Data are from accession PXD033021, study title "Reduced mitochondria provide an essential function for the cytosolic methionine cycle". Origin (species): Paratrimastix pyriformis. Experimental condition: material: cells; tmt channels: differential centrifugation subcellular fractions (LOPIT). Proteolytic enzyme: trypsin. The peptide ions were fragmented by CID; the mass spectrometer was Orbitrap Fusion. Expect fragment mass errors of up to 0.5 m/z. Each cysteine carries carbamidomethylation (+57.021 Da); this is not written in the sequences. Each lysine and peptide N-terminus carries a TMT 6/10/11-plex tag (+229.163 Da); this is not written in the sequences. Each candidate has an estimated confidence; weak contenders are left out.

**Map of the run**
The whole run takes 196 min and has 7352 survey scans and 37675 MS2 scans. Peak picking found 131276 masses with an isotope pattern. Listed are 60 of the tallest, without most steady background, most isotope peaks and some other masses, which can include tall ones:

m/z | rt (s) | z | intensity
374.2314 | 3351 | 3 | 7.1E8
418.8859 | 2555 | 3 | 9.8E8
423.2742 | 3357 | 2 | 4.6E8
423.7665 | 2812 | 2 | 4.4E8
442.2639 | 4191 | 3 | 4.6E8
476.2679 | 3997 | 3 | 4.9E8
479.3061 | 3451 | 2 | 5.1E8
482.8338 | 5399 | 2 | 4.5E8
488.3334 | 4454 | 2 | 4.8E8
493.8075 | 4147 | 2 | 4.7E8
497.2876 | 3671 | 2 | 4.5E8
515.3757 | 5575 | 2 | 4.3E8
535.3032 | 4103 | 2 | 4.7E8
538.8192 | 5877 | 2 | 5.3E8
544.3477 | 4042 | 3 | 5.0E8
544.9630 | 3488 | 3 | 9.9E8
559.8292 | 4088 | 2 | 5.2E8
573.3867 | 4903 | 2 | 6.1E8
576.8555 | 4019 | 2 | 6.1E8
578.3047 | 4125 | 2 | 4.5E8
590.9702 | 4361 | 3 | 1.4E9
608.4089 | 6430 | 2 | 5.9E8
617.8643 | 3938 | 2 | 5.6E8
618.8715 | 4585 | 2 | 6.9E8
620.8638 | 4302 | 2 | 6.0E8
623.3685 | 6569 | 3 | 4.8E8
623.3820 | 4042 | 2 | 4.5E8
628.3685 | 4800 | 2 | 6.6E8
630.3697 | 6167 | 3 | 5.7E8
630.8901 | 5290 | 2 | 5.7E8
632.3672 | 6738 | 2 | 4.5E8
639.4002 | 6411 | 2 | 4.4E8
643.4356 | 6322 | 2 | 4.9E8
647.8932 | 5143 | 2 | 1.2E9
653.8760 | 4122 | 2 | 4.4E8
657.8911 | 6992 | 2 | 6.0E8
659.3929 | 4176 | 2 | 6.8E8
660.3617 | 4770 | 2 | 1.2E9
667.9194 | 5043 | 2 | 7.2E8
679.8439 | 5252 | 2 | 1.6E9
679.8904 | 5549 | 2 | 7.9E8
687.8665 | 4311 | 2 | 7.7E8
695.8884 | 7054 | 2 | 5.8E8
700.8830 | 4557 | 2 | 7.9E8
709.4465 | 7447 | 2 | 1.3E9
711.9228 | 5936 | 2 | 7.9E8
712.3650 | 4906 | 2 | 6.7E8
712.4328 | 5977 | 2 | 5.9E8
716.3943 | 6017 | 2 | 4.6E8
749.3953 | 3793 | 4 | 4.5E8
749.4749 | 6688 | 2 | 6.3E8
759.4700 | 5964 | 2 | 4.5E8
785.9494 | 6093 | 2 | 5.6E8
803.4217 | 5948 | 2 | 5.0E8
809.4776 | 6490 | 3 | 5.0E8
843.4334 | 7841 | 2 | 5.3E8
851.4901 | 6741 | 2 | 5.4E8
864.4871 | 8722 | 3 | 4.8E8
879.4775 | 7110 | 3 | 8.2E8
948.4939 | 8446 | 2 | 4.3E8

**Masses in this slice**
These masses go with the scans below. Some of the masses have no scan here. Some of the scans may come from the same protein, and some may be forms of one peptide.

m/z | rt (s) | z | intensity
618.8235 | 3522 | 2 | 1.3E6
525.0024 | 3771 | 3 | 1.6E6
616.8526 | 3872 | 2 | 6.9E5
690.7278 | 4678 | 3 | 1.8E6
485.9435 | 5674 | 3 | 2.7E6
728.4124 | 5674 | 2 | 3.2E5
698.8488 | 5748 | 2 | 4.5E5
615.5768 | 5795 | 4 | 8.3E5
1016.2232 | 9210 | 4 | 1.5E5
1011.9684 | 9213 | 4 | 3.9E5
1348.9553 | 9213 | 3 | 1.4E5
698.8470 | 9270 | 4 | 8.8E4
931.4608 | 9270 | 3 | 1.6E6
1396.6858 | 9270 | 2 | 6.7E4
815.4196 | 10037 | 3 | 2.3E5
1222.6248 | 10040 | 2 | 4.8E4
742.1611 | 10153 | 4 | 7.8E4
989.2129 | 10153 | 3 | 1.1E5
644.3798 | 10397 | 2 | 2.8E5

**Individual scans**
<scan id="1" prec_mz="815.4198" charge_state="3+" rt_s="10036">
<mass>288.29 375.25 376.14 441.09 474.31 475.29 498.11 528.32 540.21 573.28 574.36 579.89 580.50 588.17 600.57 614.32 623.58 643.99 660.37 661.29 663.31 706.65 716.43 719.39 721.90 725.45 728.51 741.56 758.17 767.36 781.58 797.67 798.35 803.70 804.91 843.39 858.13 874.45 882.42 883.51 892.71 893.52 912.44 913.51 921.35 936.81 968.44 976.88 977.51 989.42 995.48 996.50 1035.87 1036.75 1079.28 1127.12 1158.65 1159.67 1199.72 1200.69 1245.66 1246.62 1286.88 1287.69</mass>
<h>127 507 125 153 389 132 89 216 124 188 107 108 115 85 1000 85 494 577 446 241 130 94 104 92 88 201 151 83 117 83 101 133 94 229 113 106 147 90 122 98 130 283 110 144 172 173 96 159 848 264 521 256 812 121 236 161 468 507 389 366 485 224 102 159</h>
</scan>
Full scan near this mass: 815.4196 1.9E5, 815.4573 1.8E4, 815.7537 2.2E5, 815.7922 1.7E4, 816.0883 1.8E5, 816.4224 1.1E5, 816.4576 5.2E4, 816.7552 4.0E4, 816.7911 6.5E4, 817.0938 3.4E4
Fragment annotation: y(2) 288.29, y(3) 375.25, y(3) iso1 376.14, y(4) 474.31, y(4) iso1 475.29, y(5) 573.28, y(11)^2+ 600.57, y(12)^2+ 643.99, y(6) 660.37, y(6) iso1 661.29, y(13)-18^2+ 716.43, b(10)-18^2+ 719.39, y(13)^2+ 725.45, b(10)^2+ 728.51, b(4) 767.36, b(12)^2+ 843.39, y(8) 874.45, b(5) 882.42, y(9) 989.42, b(6) 995.48, b(6) iso1 996.50, b(16)^2+ 1035.87, b(17)^2+ 1079.28, b(7) 1158.65, y(11) 1199.72, y(11) iso1 1200.69, b(8) 1245.66, b(8) iso1 1246.62
Shortlist: {"VCFMDLYSPLDDVSVVSIR": "high"}
Source protein: Transmembrane protein (PAPYR_2025, A0ABQ8UQL7)

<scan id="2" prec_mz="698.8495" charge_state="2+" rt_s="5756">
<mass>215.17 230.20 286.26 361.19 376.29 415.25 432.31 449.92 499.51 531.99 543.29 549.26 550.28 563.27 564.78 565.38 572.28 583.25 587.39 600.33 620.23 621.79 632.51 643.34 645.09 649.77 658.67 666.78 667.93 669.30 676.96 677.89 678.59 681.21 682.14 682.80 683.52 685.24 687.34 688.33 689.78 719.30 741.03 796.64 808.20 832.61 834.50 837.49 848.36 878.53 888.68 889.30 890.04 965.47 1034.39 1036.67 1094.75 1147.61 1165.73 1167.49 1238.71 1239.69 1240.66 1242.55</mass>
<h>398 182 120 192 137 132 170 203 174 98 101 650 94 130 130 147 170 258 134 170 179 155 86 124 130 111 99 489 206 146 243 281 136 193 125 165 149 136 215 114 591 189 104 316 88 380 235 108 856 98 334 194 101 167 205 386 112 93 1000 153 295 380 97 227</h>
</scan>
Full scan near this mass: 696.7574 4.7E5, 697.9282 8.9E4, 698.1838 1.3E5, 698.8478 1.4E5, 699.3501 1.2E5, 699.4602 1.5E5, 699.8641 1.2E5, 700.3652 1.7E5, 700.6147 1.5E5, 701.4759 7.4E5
Fragment annotation: b(1) 361.19, b(2) 432.31, y(4) 549.26, y(4) iso1 550.28, b(3) 563.27, b(4) 620.23, precursor-18^2+ 689.78, b(5) 719.30, y(7) 834.50, b(6) 848.36, y(8) 965.47, b(7) 1034.39, y(9) 1036.67
Shortlist: {"MAMGVEWSTR": "high"}
Source protein: TmcB/TmcC TPR repeats domain-containing protein (PAPYR_9430, A0ABQ8UCG6)

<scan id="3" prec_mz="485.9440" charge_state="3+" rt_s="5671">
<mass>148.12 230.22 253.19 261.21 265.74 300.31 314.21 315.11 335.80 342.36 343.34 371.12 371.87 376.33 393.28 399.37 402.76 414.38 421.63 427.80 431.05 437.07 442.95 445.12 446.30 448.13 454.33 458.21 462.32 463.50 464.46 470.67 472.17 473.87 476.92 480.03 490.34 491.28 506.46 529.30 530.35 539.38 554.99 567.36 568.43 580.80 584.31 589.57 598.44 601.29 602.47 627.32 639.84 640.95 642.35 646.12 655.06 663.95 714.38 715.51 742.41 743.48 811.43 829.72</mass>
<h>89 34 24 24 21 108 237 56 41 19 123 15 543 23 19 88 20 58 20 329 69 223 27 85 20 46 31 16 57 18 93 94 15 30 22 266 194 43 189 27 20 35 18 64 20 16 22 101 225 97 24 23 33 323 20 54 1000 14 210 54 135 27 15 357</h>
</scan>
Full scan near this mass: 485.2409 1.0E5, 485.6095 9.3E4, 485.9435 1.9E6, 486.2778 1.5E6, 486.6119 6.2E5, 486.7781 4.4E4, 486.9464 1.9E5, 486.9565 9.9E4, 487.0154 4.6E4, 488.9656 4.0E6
Fragment annotation: y(1) 148.12, y(2) 261.21, b(3)^2+ 314.21, b(1) 343.34, b(4)^2+ or y(9)^3+ 371.87, b(8)^3+ 399.37, b(9)^3+ 437.07, y(4) 445.12, y(4) iso1 446.30, a(2) 462.32, precursor-18^3+ 480.03, b(2) 490.34, b(2) iso1 491.28, b(6)^2+ 506.46, b(8)-18^2+ 589.57, b(8)^2+ 598.44, y(5) 601.29, y(5) iso1 602.47, b(3) 627.32, b(9)^2+ 655.06, y(6) 714.38, y(6) iso1 715.51, b(4) 742.41, b(4) iso1 743.48, y(7) 829.72
Shortlist: {"LFHDIRPSLE": "high"}
Source protein: CBL-interacting protein kinase 23 (PAPYR_619, A0ABQ8UU28)

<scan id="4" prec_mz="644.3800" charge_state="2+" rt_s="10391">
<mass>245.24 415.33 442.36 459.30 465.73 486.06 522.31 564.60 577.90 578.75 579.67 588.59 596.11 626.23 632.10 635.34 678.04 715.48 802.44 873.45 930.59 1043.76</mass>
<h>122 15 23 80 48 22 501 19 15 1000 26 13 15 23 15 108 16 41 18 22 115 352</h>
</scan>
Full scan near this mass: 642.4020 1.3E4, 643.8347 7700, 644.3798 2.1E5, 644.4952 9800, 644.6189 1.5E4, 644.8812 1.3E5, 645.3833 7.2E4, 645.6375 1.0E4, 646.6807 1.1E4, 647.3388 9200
Fragment annotation: y(2) 245.24, y(4) 415.33, precursor-18^2+ 635.34, b(4) 715.48, b(5) 802.44, b(6) 873.45, b(7) 930.59, b(8) 1043.76
Shortlist: {"ADIWSAGIIL": "high"}
Source protein: CBL-interacting protein kinase 23 (PAPYR_619, A0ABQ8UU28)

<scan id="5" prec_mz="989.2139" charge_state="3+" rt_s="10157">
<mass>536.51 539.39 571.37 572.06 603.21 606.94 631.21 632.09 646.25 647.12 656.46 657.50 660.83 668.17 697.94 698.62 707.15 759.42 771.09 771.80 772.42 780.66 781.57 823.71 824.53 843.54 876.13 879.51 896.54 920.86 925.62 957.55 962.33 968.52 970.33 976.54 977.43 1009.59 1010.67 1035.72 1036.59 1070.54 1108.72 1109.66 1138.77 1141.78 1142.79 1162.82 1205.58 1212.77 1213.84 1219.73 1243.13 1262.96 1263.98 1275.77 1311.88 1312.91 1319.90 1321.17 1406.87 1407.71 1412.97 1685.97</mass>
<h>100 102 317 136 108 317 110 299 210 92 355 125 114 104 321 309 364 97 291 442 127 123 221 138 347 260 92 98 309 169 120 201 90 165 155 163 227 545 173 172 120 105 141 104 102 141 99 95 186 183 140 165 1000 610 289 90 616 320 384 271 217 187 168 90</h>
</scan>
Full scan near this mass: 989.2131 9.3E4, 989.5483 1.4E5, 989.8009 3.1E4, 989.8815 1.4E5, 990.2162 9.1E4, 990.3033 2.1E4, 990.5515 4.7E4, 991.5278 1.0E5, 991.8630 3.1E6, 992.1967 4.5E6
Fragment annotation: y(2) 539.39, b(9)^2+ 571.37, b(10)^2+ 606.94, y(9)^2+ 632.09, b(11)^2+ 656.46, b(12)-18^2+ 697.94, b(12)^2+ 707.15, b(13)-18^2+ 771.80, b(13)^2+ 780.66, y(4) 781.57, b(15)-18^2+ 843.54, y(5)-17 879.51, y(5) 896.54, b(7) 957.55, b(18)-18^2+ 970.33, y(6) 1009.59, y(6) iso1 1010.67, b(19)^2+ 1035.72, b(8) 1070.54, y(7) 1108.72, y(7) iso1 1109.66, b(9) 1141.78, b(9) iso1 1142.79, b(10) 1212.77, b(10) iso1 1213.84, y(22)^2+ 1262.96, b(11) 1311.88, b(11) iso1 1312.91, y(10) 1319.90, y(11) 1406.87, y(11) iso1 1407.71, b(12) 1412.97, b(15)-18 1685.97
Shortlist: {"IVAAEEDLAAVTFSGPGVIDLEYK": "high"}
Source protein: Transmembrane protein (PAPYR_2025, A0ABQ8UQL7)

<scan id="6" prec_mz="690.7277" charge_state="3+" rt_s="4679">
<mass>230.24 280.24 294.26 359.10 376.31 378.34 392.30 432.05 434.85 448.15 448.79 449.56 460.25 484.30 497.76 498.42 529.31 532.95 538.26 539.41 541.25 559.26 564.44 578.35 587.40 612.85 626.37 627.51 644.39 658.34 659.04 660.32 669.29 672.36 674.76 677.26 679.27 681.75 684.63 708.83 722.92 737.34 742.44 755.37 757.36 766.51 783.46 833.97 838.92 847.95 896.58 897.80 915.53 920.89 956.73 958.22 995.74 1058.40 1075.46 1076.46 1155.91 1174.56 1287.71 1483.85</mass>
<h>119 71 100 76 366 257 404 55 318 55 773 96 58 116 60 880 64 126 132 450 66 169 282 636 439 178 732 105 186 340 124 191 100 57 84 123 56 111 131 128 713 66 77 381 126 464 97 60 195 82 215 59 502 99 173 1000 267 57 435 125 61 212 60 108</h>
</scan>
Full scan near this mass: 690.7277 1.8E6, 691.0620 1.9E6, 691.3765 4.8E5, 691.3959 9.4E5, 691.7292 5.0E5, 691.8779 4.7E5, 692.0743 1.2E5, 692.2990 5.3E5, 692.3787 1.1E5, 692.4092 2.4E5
Fragment annotation: b(1)^2+ 294.26, y(1) 376.31, y(4)^2+ 378.34, b(3)^2+ 392.30, b(4)^2+ 448.79, b(5)^2+ 498.42, y(6)-18^2+ 529.31, y(6)^2+ 538.26, y(2) 539.41, b(6)^2+ 578.35, b(1) 587.40, y(3) 626.37, y(3) iso1 627.51, y(8)^2+ 644.39, b(7)^2+ 658.34, b(8)^2+ 722.92, y(4)-18 737.34, y(10)^2+ 742.44, y(4) 755.37, b(9)-18^2+ 757.36, b(9)^2+ 766.51, b(3) 783.46, b(10)-18^2+ 838.92, b(10)^2+ 847.95, b(4) 896.58, y(5) 915.53, b(5) 995.74, y(6)-17 1058.40, y(6) 1075.46, y(6) iso1 1076.46, b(6) 1155.91, y(7) 1174.56, y(8) 1287.71, y(10) 1483.85
Shortlist: {"KPVIVCCESYK": "high"}
Source protein: Translation initiation factor eIF2B subunit delta (PAPYR_4523, A0ABQ8UJR7)

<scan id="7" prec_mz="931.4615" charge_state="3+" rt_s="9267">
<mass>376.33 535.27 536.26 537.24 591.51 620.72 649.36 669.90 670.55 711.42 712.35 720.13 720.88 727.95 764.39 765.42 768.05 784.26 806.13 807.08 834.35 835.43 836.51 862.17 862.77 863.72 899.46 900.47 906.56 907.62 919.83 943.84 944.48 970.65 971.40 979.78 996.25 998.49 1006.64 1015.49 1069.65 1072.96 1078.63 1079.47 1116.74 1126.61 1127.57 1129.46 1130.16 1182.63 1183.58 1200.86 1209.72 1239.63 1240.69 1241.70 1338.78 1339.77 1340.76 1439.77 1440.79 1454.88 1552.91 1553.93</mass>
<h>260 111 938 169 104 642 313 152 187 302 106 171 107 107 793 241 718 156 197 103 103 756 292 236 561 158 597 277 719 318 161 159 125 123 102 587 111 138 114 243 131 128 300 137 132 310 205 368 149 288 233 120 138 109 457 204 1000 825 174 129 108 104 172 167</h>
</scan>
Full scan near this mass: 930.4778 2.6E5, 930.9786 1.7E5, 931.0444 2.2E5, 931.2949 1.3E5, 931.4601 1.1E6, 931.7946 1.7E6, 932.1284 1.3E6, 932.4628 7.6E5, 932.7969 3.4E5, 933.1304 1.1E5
Fragment annotation: y(1) 376.33, y(2) 536.26, y(2) iso1 537.24, y(3) 649.36, b(10)-18^2+ 711.42, y(11)^2+ 727.95, y(4) 764.39, y(4) iso1 765.42, b(11)-18^2+ 768.05, y(13)^2+ 806.13, y(5) 835.43, y(5) iso1 836.51, b(13)^2+ 862.77, b(5) 899.46, b(5) iso1 900.47, y(6) 906.56, y(6) iso1 907.62, b(14)^2+ 943.84, b(15)-18^2+ 970.65, b(15)^2+ 979.78, y(7) 1069.65, y(8) 1126.61, y(8) iso1 1127.57, b(18)^2+ 1129.46, b(7) 1182.63, b(7) iso1 1183.58, b(8) 1239.63, y(9) 1240.69, y(9) iso1 1241.70, b(9) 1338.78, b(9) iso1 1339.77, b(10) 1439.77, b(10) iso1 1440.79, y(11) 1454.88, b(11) 1552.91
Shortlist: {"EFDYDPWGVTLNGYAADLCK": "high"}
Source protein: CBL-interacting protein kinase 23 (PAPYR_619, A0ABQ8UU28)

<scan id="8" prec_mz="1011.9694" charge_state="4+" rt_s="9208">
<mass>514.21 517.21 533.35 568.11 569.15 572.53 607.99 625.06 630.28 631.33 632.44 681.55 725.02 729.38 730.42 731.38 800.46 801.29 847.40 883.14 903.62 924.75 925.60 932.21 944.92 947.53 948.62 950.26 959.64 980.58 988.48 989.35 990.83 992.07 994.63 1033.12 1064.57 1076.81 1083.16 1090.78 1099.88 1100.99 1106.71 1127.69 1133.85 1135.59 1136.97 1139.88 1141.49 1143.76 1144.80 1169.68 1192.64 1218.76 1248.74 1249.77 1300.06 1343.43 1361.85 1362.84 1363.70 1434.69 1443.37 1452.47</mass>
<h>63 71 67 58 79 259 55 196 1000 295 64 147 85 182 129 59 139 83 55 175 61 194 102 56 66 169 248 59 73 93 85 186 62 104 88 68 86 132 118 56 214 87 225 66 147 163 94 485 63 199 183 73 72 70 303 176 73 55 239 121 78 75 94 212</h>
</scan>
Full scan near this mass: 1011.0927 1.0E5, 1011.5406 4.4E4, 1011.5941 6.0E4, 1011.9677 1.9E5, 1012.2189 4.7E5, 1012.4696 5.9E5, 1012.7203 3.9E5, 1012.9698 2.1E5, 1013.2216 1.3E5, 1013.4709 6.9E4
Fragment annotation: y(5) 533.35, y(11)^2+ 572.53, y(12)^2+ 607.99, b(9)^2+ 625.06, y(6) 630.28, y(6) iso1 631.33, b(10)^2+ 681.55, y(7) 729.38, y(8) 800.46, y(8) iso1 801.29, b(15)^2+ 883.14, y(18)^2+ 924.75, y(9) 947.53, b(16)^2+ 948.62, y(20)^2+ 988.48, b(7) 1064.57, b(20)-18^2+ 1090.78, b(20)^2+ 1099.88, b(8) 1135.59, y(11) 1143.76, y(24)^2+ 1169.68, b(9) 1248.74, b(9) iso1 1249.77, b(10) 1361.85, b(10) iso1 1362.84
Shortlist: {"ETSMQEEAILSGSDGMSSGAGQSDMDAPVFAVPGFGPR": "fairly high"}
Source protein: CBL-interacting protein kinase 23 (PAPYR_619, A0ABQ8UU28)

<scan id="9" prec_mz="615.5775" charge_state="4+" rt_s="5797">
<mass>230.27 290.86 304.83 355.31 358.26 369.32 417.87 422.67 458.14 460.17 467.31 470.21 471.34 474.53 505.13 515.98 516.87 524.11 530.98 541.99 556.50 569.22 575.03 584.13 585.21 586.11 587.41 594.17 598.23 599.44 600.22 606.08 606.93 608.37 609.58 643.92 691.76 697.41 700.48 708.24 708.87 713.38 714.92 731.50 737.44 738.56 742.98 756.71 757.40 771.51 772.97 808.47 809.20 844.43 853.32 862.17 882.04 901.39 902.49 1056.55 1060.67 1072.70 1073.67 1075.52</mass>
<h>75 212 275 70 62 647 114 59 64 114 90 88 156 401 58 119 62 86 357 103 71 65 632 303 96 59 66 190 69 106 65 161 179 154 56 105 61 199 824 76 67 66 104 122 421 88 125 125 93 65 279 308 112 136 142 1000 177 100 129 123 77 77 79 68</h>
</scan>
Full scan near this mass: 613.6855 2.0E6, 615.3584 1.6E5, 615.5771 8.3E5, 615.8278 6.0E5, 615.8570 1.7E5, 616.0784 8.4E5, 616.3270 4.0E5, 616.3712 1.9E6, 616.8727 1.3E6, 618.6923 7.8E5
Fragment annotation: b(3)^2+ 304.83, b(1) 358.26, y(3) or b(4)^2+ 369.32, b(5)^2+ 417.87, y(7)^2+ 422.67, y(12)^3+ 467.31, y(4) 470.21, b(2) 471.34, b(6)^2+ 474.53, b(7)^2+ 530.98, y(15)^3+ 575.03, y(5) 584.13, y(5) iso1 585.21, y(10)^2+ 587.41, b(3) 608.37, b(9)^2+ 643.92, y(6) 697.41, y(12)^2+ 700.48, b(10)^2+ 708.87, b(4) 737.44, b(4) iso1 738.56, b(11)^2+ 772.97, b(12)^2+ 808.47, y(7) 844.43, y(15)^2+ 862.17, b(13)^2+ 882.04, b(7) 1060.67
Shortlist: {"QLHEPLLPEEEAFLNTHGR": "high"}
Source protein: Beta-catenin-interacting ICAT domain-containing protein (PAPYR_5628, A0ABQ8UHH8)

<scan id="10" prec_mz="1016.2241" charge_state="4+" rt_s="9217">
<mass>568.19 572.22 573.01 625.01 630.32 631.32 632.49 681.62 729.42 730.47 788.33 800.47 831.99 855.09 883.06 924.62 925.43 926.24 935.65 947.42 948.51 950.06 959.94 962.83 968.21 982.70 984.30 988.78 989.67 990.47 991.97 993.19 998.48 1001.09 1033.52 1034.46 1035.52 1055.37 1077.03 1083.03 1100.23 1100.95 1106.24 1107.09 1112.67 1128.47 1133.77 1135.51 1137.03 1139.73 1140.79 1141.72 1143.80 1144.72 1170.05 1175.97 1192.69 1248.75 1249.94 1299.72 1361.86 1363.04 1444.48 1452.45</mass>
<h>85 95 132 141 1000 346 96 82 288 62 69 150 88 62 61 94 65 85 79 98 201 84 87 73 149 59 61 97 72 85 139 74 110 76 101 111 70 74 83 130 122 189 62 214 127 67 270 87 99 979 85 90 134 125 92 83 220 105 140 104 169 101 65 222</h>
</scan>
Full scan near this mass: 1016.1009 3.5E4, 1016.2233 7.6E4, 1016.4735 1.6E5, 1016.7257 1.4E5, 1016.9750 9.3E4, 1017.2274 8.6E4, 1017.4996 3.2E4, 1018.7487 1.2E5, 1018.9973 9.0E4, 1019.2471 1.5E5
Fragment annotation: y(6) 630.32, y(6) iso1 631.32, y(7) 729.42, y(7) iso1 730.47, b(5)-18 788.33, y(8) 800.47, b(6) 935.65, y(9) 947.42, y(19)^2+ 968.21, b(8) 1135.51, y(11) 1143.80, b(9) 1248.75, b(10) 1361.86, b(10) iso1 1363.04
Shortlist: {"ETSMQEEAILSGSDGMSSGAGQSDM(+15.99)DAPVFAVPGFGPR via the M+1 peak": "low", "ETSMQEEAILSGSDGM(+15.99)SSGAGQSDMDAPVFAVPGFGPR via the M+1 peak": "very low"}
Source protein: CBL-interacting protein kinase 23 (PAPYR_619, A0ABQ8UU28)

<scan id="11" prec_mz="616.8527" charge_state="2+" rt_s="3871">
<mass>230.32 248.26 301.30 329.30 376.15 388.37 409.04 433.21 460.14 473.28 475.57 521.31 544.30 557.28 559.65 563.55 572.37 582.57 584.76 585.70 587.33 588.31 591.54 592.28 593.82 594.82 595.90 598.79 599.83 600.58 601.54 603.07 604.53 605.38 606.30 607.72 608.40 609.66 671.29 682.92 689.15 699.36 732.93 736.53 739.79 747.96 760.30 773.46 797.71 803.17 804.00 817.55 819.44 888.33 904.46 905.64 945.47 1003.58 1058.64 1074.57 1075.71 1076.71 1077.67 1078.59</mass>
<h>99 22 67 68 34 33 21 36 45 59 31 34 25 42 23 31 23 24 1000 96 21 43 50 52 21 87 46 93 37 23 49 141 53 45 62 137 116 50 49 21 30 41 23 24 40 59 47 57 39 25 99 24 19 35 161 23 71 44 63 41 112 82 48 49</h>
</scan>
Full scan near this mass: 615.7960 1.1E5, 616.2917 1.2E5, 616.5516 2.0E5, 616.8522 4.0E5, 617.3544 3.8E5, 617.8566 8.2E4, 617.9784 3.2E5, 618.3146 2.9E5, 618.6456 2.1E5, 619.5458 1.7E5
Fragment annotation: a(1) 301.30, b(1) 329.30, y(5) 473.28, y(6) 544.30, b(3) 588.31, precursor-18^2+ 607.72, b(4)-18 671.29, y(8) 773.46, b(6) 817.55, y(9) 904.46, y(9) iso1 905.64, b(8) 945.47, b(9) 1058.64
Shortlist: {"VMQTAGAGIR": "high"}
Source protein: Beta-catenin-interacting ICAT domain-containing protein (PAPYR_5628, A0ABQ8UHH8)

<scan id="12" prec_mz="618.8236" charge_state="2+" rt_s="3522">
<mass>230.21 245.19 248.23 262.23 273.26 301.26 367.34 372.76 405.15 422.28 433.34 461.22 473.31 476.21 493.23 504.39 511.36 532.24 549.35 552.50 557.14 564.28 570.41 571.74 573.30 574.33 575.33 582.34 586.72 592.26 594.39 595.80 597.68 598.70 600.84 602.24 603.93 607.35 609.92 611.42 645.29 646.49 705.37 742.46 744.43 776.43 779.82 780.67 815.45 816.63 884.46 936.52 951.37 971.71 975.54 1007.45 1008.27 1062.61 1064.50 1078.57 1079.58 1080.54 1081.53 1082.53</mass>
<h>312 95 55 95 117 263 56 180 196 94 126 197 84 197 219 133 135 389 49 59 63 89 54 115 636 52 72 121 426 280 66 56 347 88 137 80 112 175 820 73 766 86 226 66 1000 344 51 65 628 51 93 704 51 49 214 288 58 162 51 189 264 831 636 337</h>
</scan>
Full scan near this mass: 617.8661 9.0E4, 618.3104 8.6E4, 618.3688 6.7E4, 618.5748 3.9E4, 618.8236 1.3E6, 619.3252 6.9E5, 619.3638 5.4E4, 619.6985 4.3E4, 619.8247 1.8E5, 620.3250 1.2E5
Fragment annotation: y(2)-17 245.19, y(2) 262.23, a(1) 273.26, b(1) 301.26, y(3)-17 405.15, y(3) 422.28, a(2) 433.34, b(2) 461.22, y(4)-17 476.21, y(4) 493.23, a(3) 504.39, b(3) 532.24, y(5)-17 575.33, y(5) 592.26, precursor-18^2+ 609.92, b(4) 645.29, b(4) iso1 646.49, y(6) 705.37, b(5) 744.43, y(7) 776.43, b(6) 815.45, b(6) iso1 816.63, y(8) 936.52, b(7) 975.54, b(8) 1062.61
Shortlist: {"ACALVACSR": "high"}
Source protein: Queuosine 5'-phosphate N-glycosylase/hydrolase (PAPYR_9233, A0ABQ8U8V3)

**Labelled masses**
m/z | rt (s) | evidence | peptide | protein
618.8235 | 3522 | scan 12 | ACALVACSR | Queuosine 5'-phosphate N-glycosylase/hydrolase (A0ABQ8U8V3)
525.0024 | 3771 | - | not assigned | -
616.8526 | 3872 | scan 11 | VMQTAGAGIR | Beta-catenin-interacting ICAT domain-containing protein (A0ABQ8UHH8)
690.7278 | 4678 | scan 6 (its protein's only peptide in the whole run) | KPVIVCCESYK | Translation initiation factor eIF2B subunit delta (A0ABQ8UJR7) (rests on one peptide)
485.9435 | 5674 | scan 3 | LFHDIRPSLE | CBL-interacting protein kinase 23 (A0ABQ8UU28)
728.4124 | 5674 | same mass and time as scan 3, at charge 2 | LFHDIRPSLE | CBL-interacting protein kinase 23 (A0ABQ8UU28)
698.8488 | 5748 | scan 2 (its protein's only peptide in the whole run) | MAMGVEWSTR | TmcB/TmcC TPR repeats domain-containing protein (A0ABQ8UCG6) (rests on one peptide)
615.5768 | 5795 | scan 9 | QLHEPLLPEEEAFLNTHGR | Beta-catenin-interacting ICAT domain-containing protein (A0ABQ8UHH8)
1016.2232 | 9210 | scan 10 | ETSMQEEAILSGSDGMSSGAGQSDM(+15.99)DAPVFAVPGFGPR via the M+1 peak (site uncertain) | CBL-interacting protein kinase 23 (A0ABQ8UU28)
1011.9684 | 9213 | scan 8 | ETSMQEEAILSGSDGMSSGAGQSDMDAPVFAVPGFGPR | CBL-interacting protein kinase 23 (A0ABQ8UU28)
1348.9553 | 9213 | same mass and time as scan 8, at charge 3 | ETSMQEEAILSGSDGMSSGAGQSDMDAPVFAVPGFGPR | CBL-interacting protein kinase 23 (A0ABQ8UU28)
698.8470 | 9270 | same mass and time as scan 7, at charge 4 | EFDYDPWGVTLNGYAADLCK | CBL-interacting protein kinase 23 (A0ABQ8UU28)
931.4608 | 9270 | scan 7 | EFDYDPWGVTLNGYAADLCK | CBL-interacting protein kinase 23 (A0ABQ8UU28)
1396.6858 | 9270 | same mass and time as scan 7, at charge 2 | EFDYDPWGVTLNGYAADLCK | CBL-interacting protein kinase 23 (A0ABQ8UU28)
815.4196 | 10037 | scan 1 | VCFMDLYSPLDDVSVVSIR | Transmembrane protein (A0ABQ8UQL7)
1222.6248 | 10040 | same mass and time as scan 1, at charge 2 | VCFMDLYSPLDDVSVVSIR | Transmembrane protein (A0ABQ8UQL7)
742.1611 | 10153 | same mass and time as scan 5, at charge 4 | IVAAEEDLAAVTFSGPGVIDLEYK | Transmembrane protein (A0ABQ8UQL7)
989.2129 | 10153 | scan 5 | IVAAEEDLAAVTFSGPGVIDLEYK | Transmembrane protein (A0ABQ8UQL7)
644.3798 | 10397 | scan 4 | ADIWSAGIIL | CBL-interacting protein kinase 23 (A0ABQ8UU28)

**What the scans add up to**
- Scans 1 and 5: 2 peptides of Transmembrane protein (PAPYR_2025, A0ABQ8UQL7). These scans cover residues 621-639 and 731-754 of its 847 residues.
- Scans 3, 4, 7, 8 and 10: 4 peptides of CBL-interacting protein kinase 23 (PAPYR_619, A0ABQ8UU28). These scans cover residues 363-372, 400-419, 466-503 and 612-621 of its 621 residues.
- Scans 9 and 11: 2 peptides of Beta-catenin-interacting ICAT domain-containing protein (PAPYR_5628, A0ABQ8UHH8). These scans cover residues 135-153 and 170-179 of its 183 residues.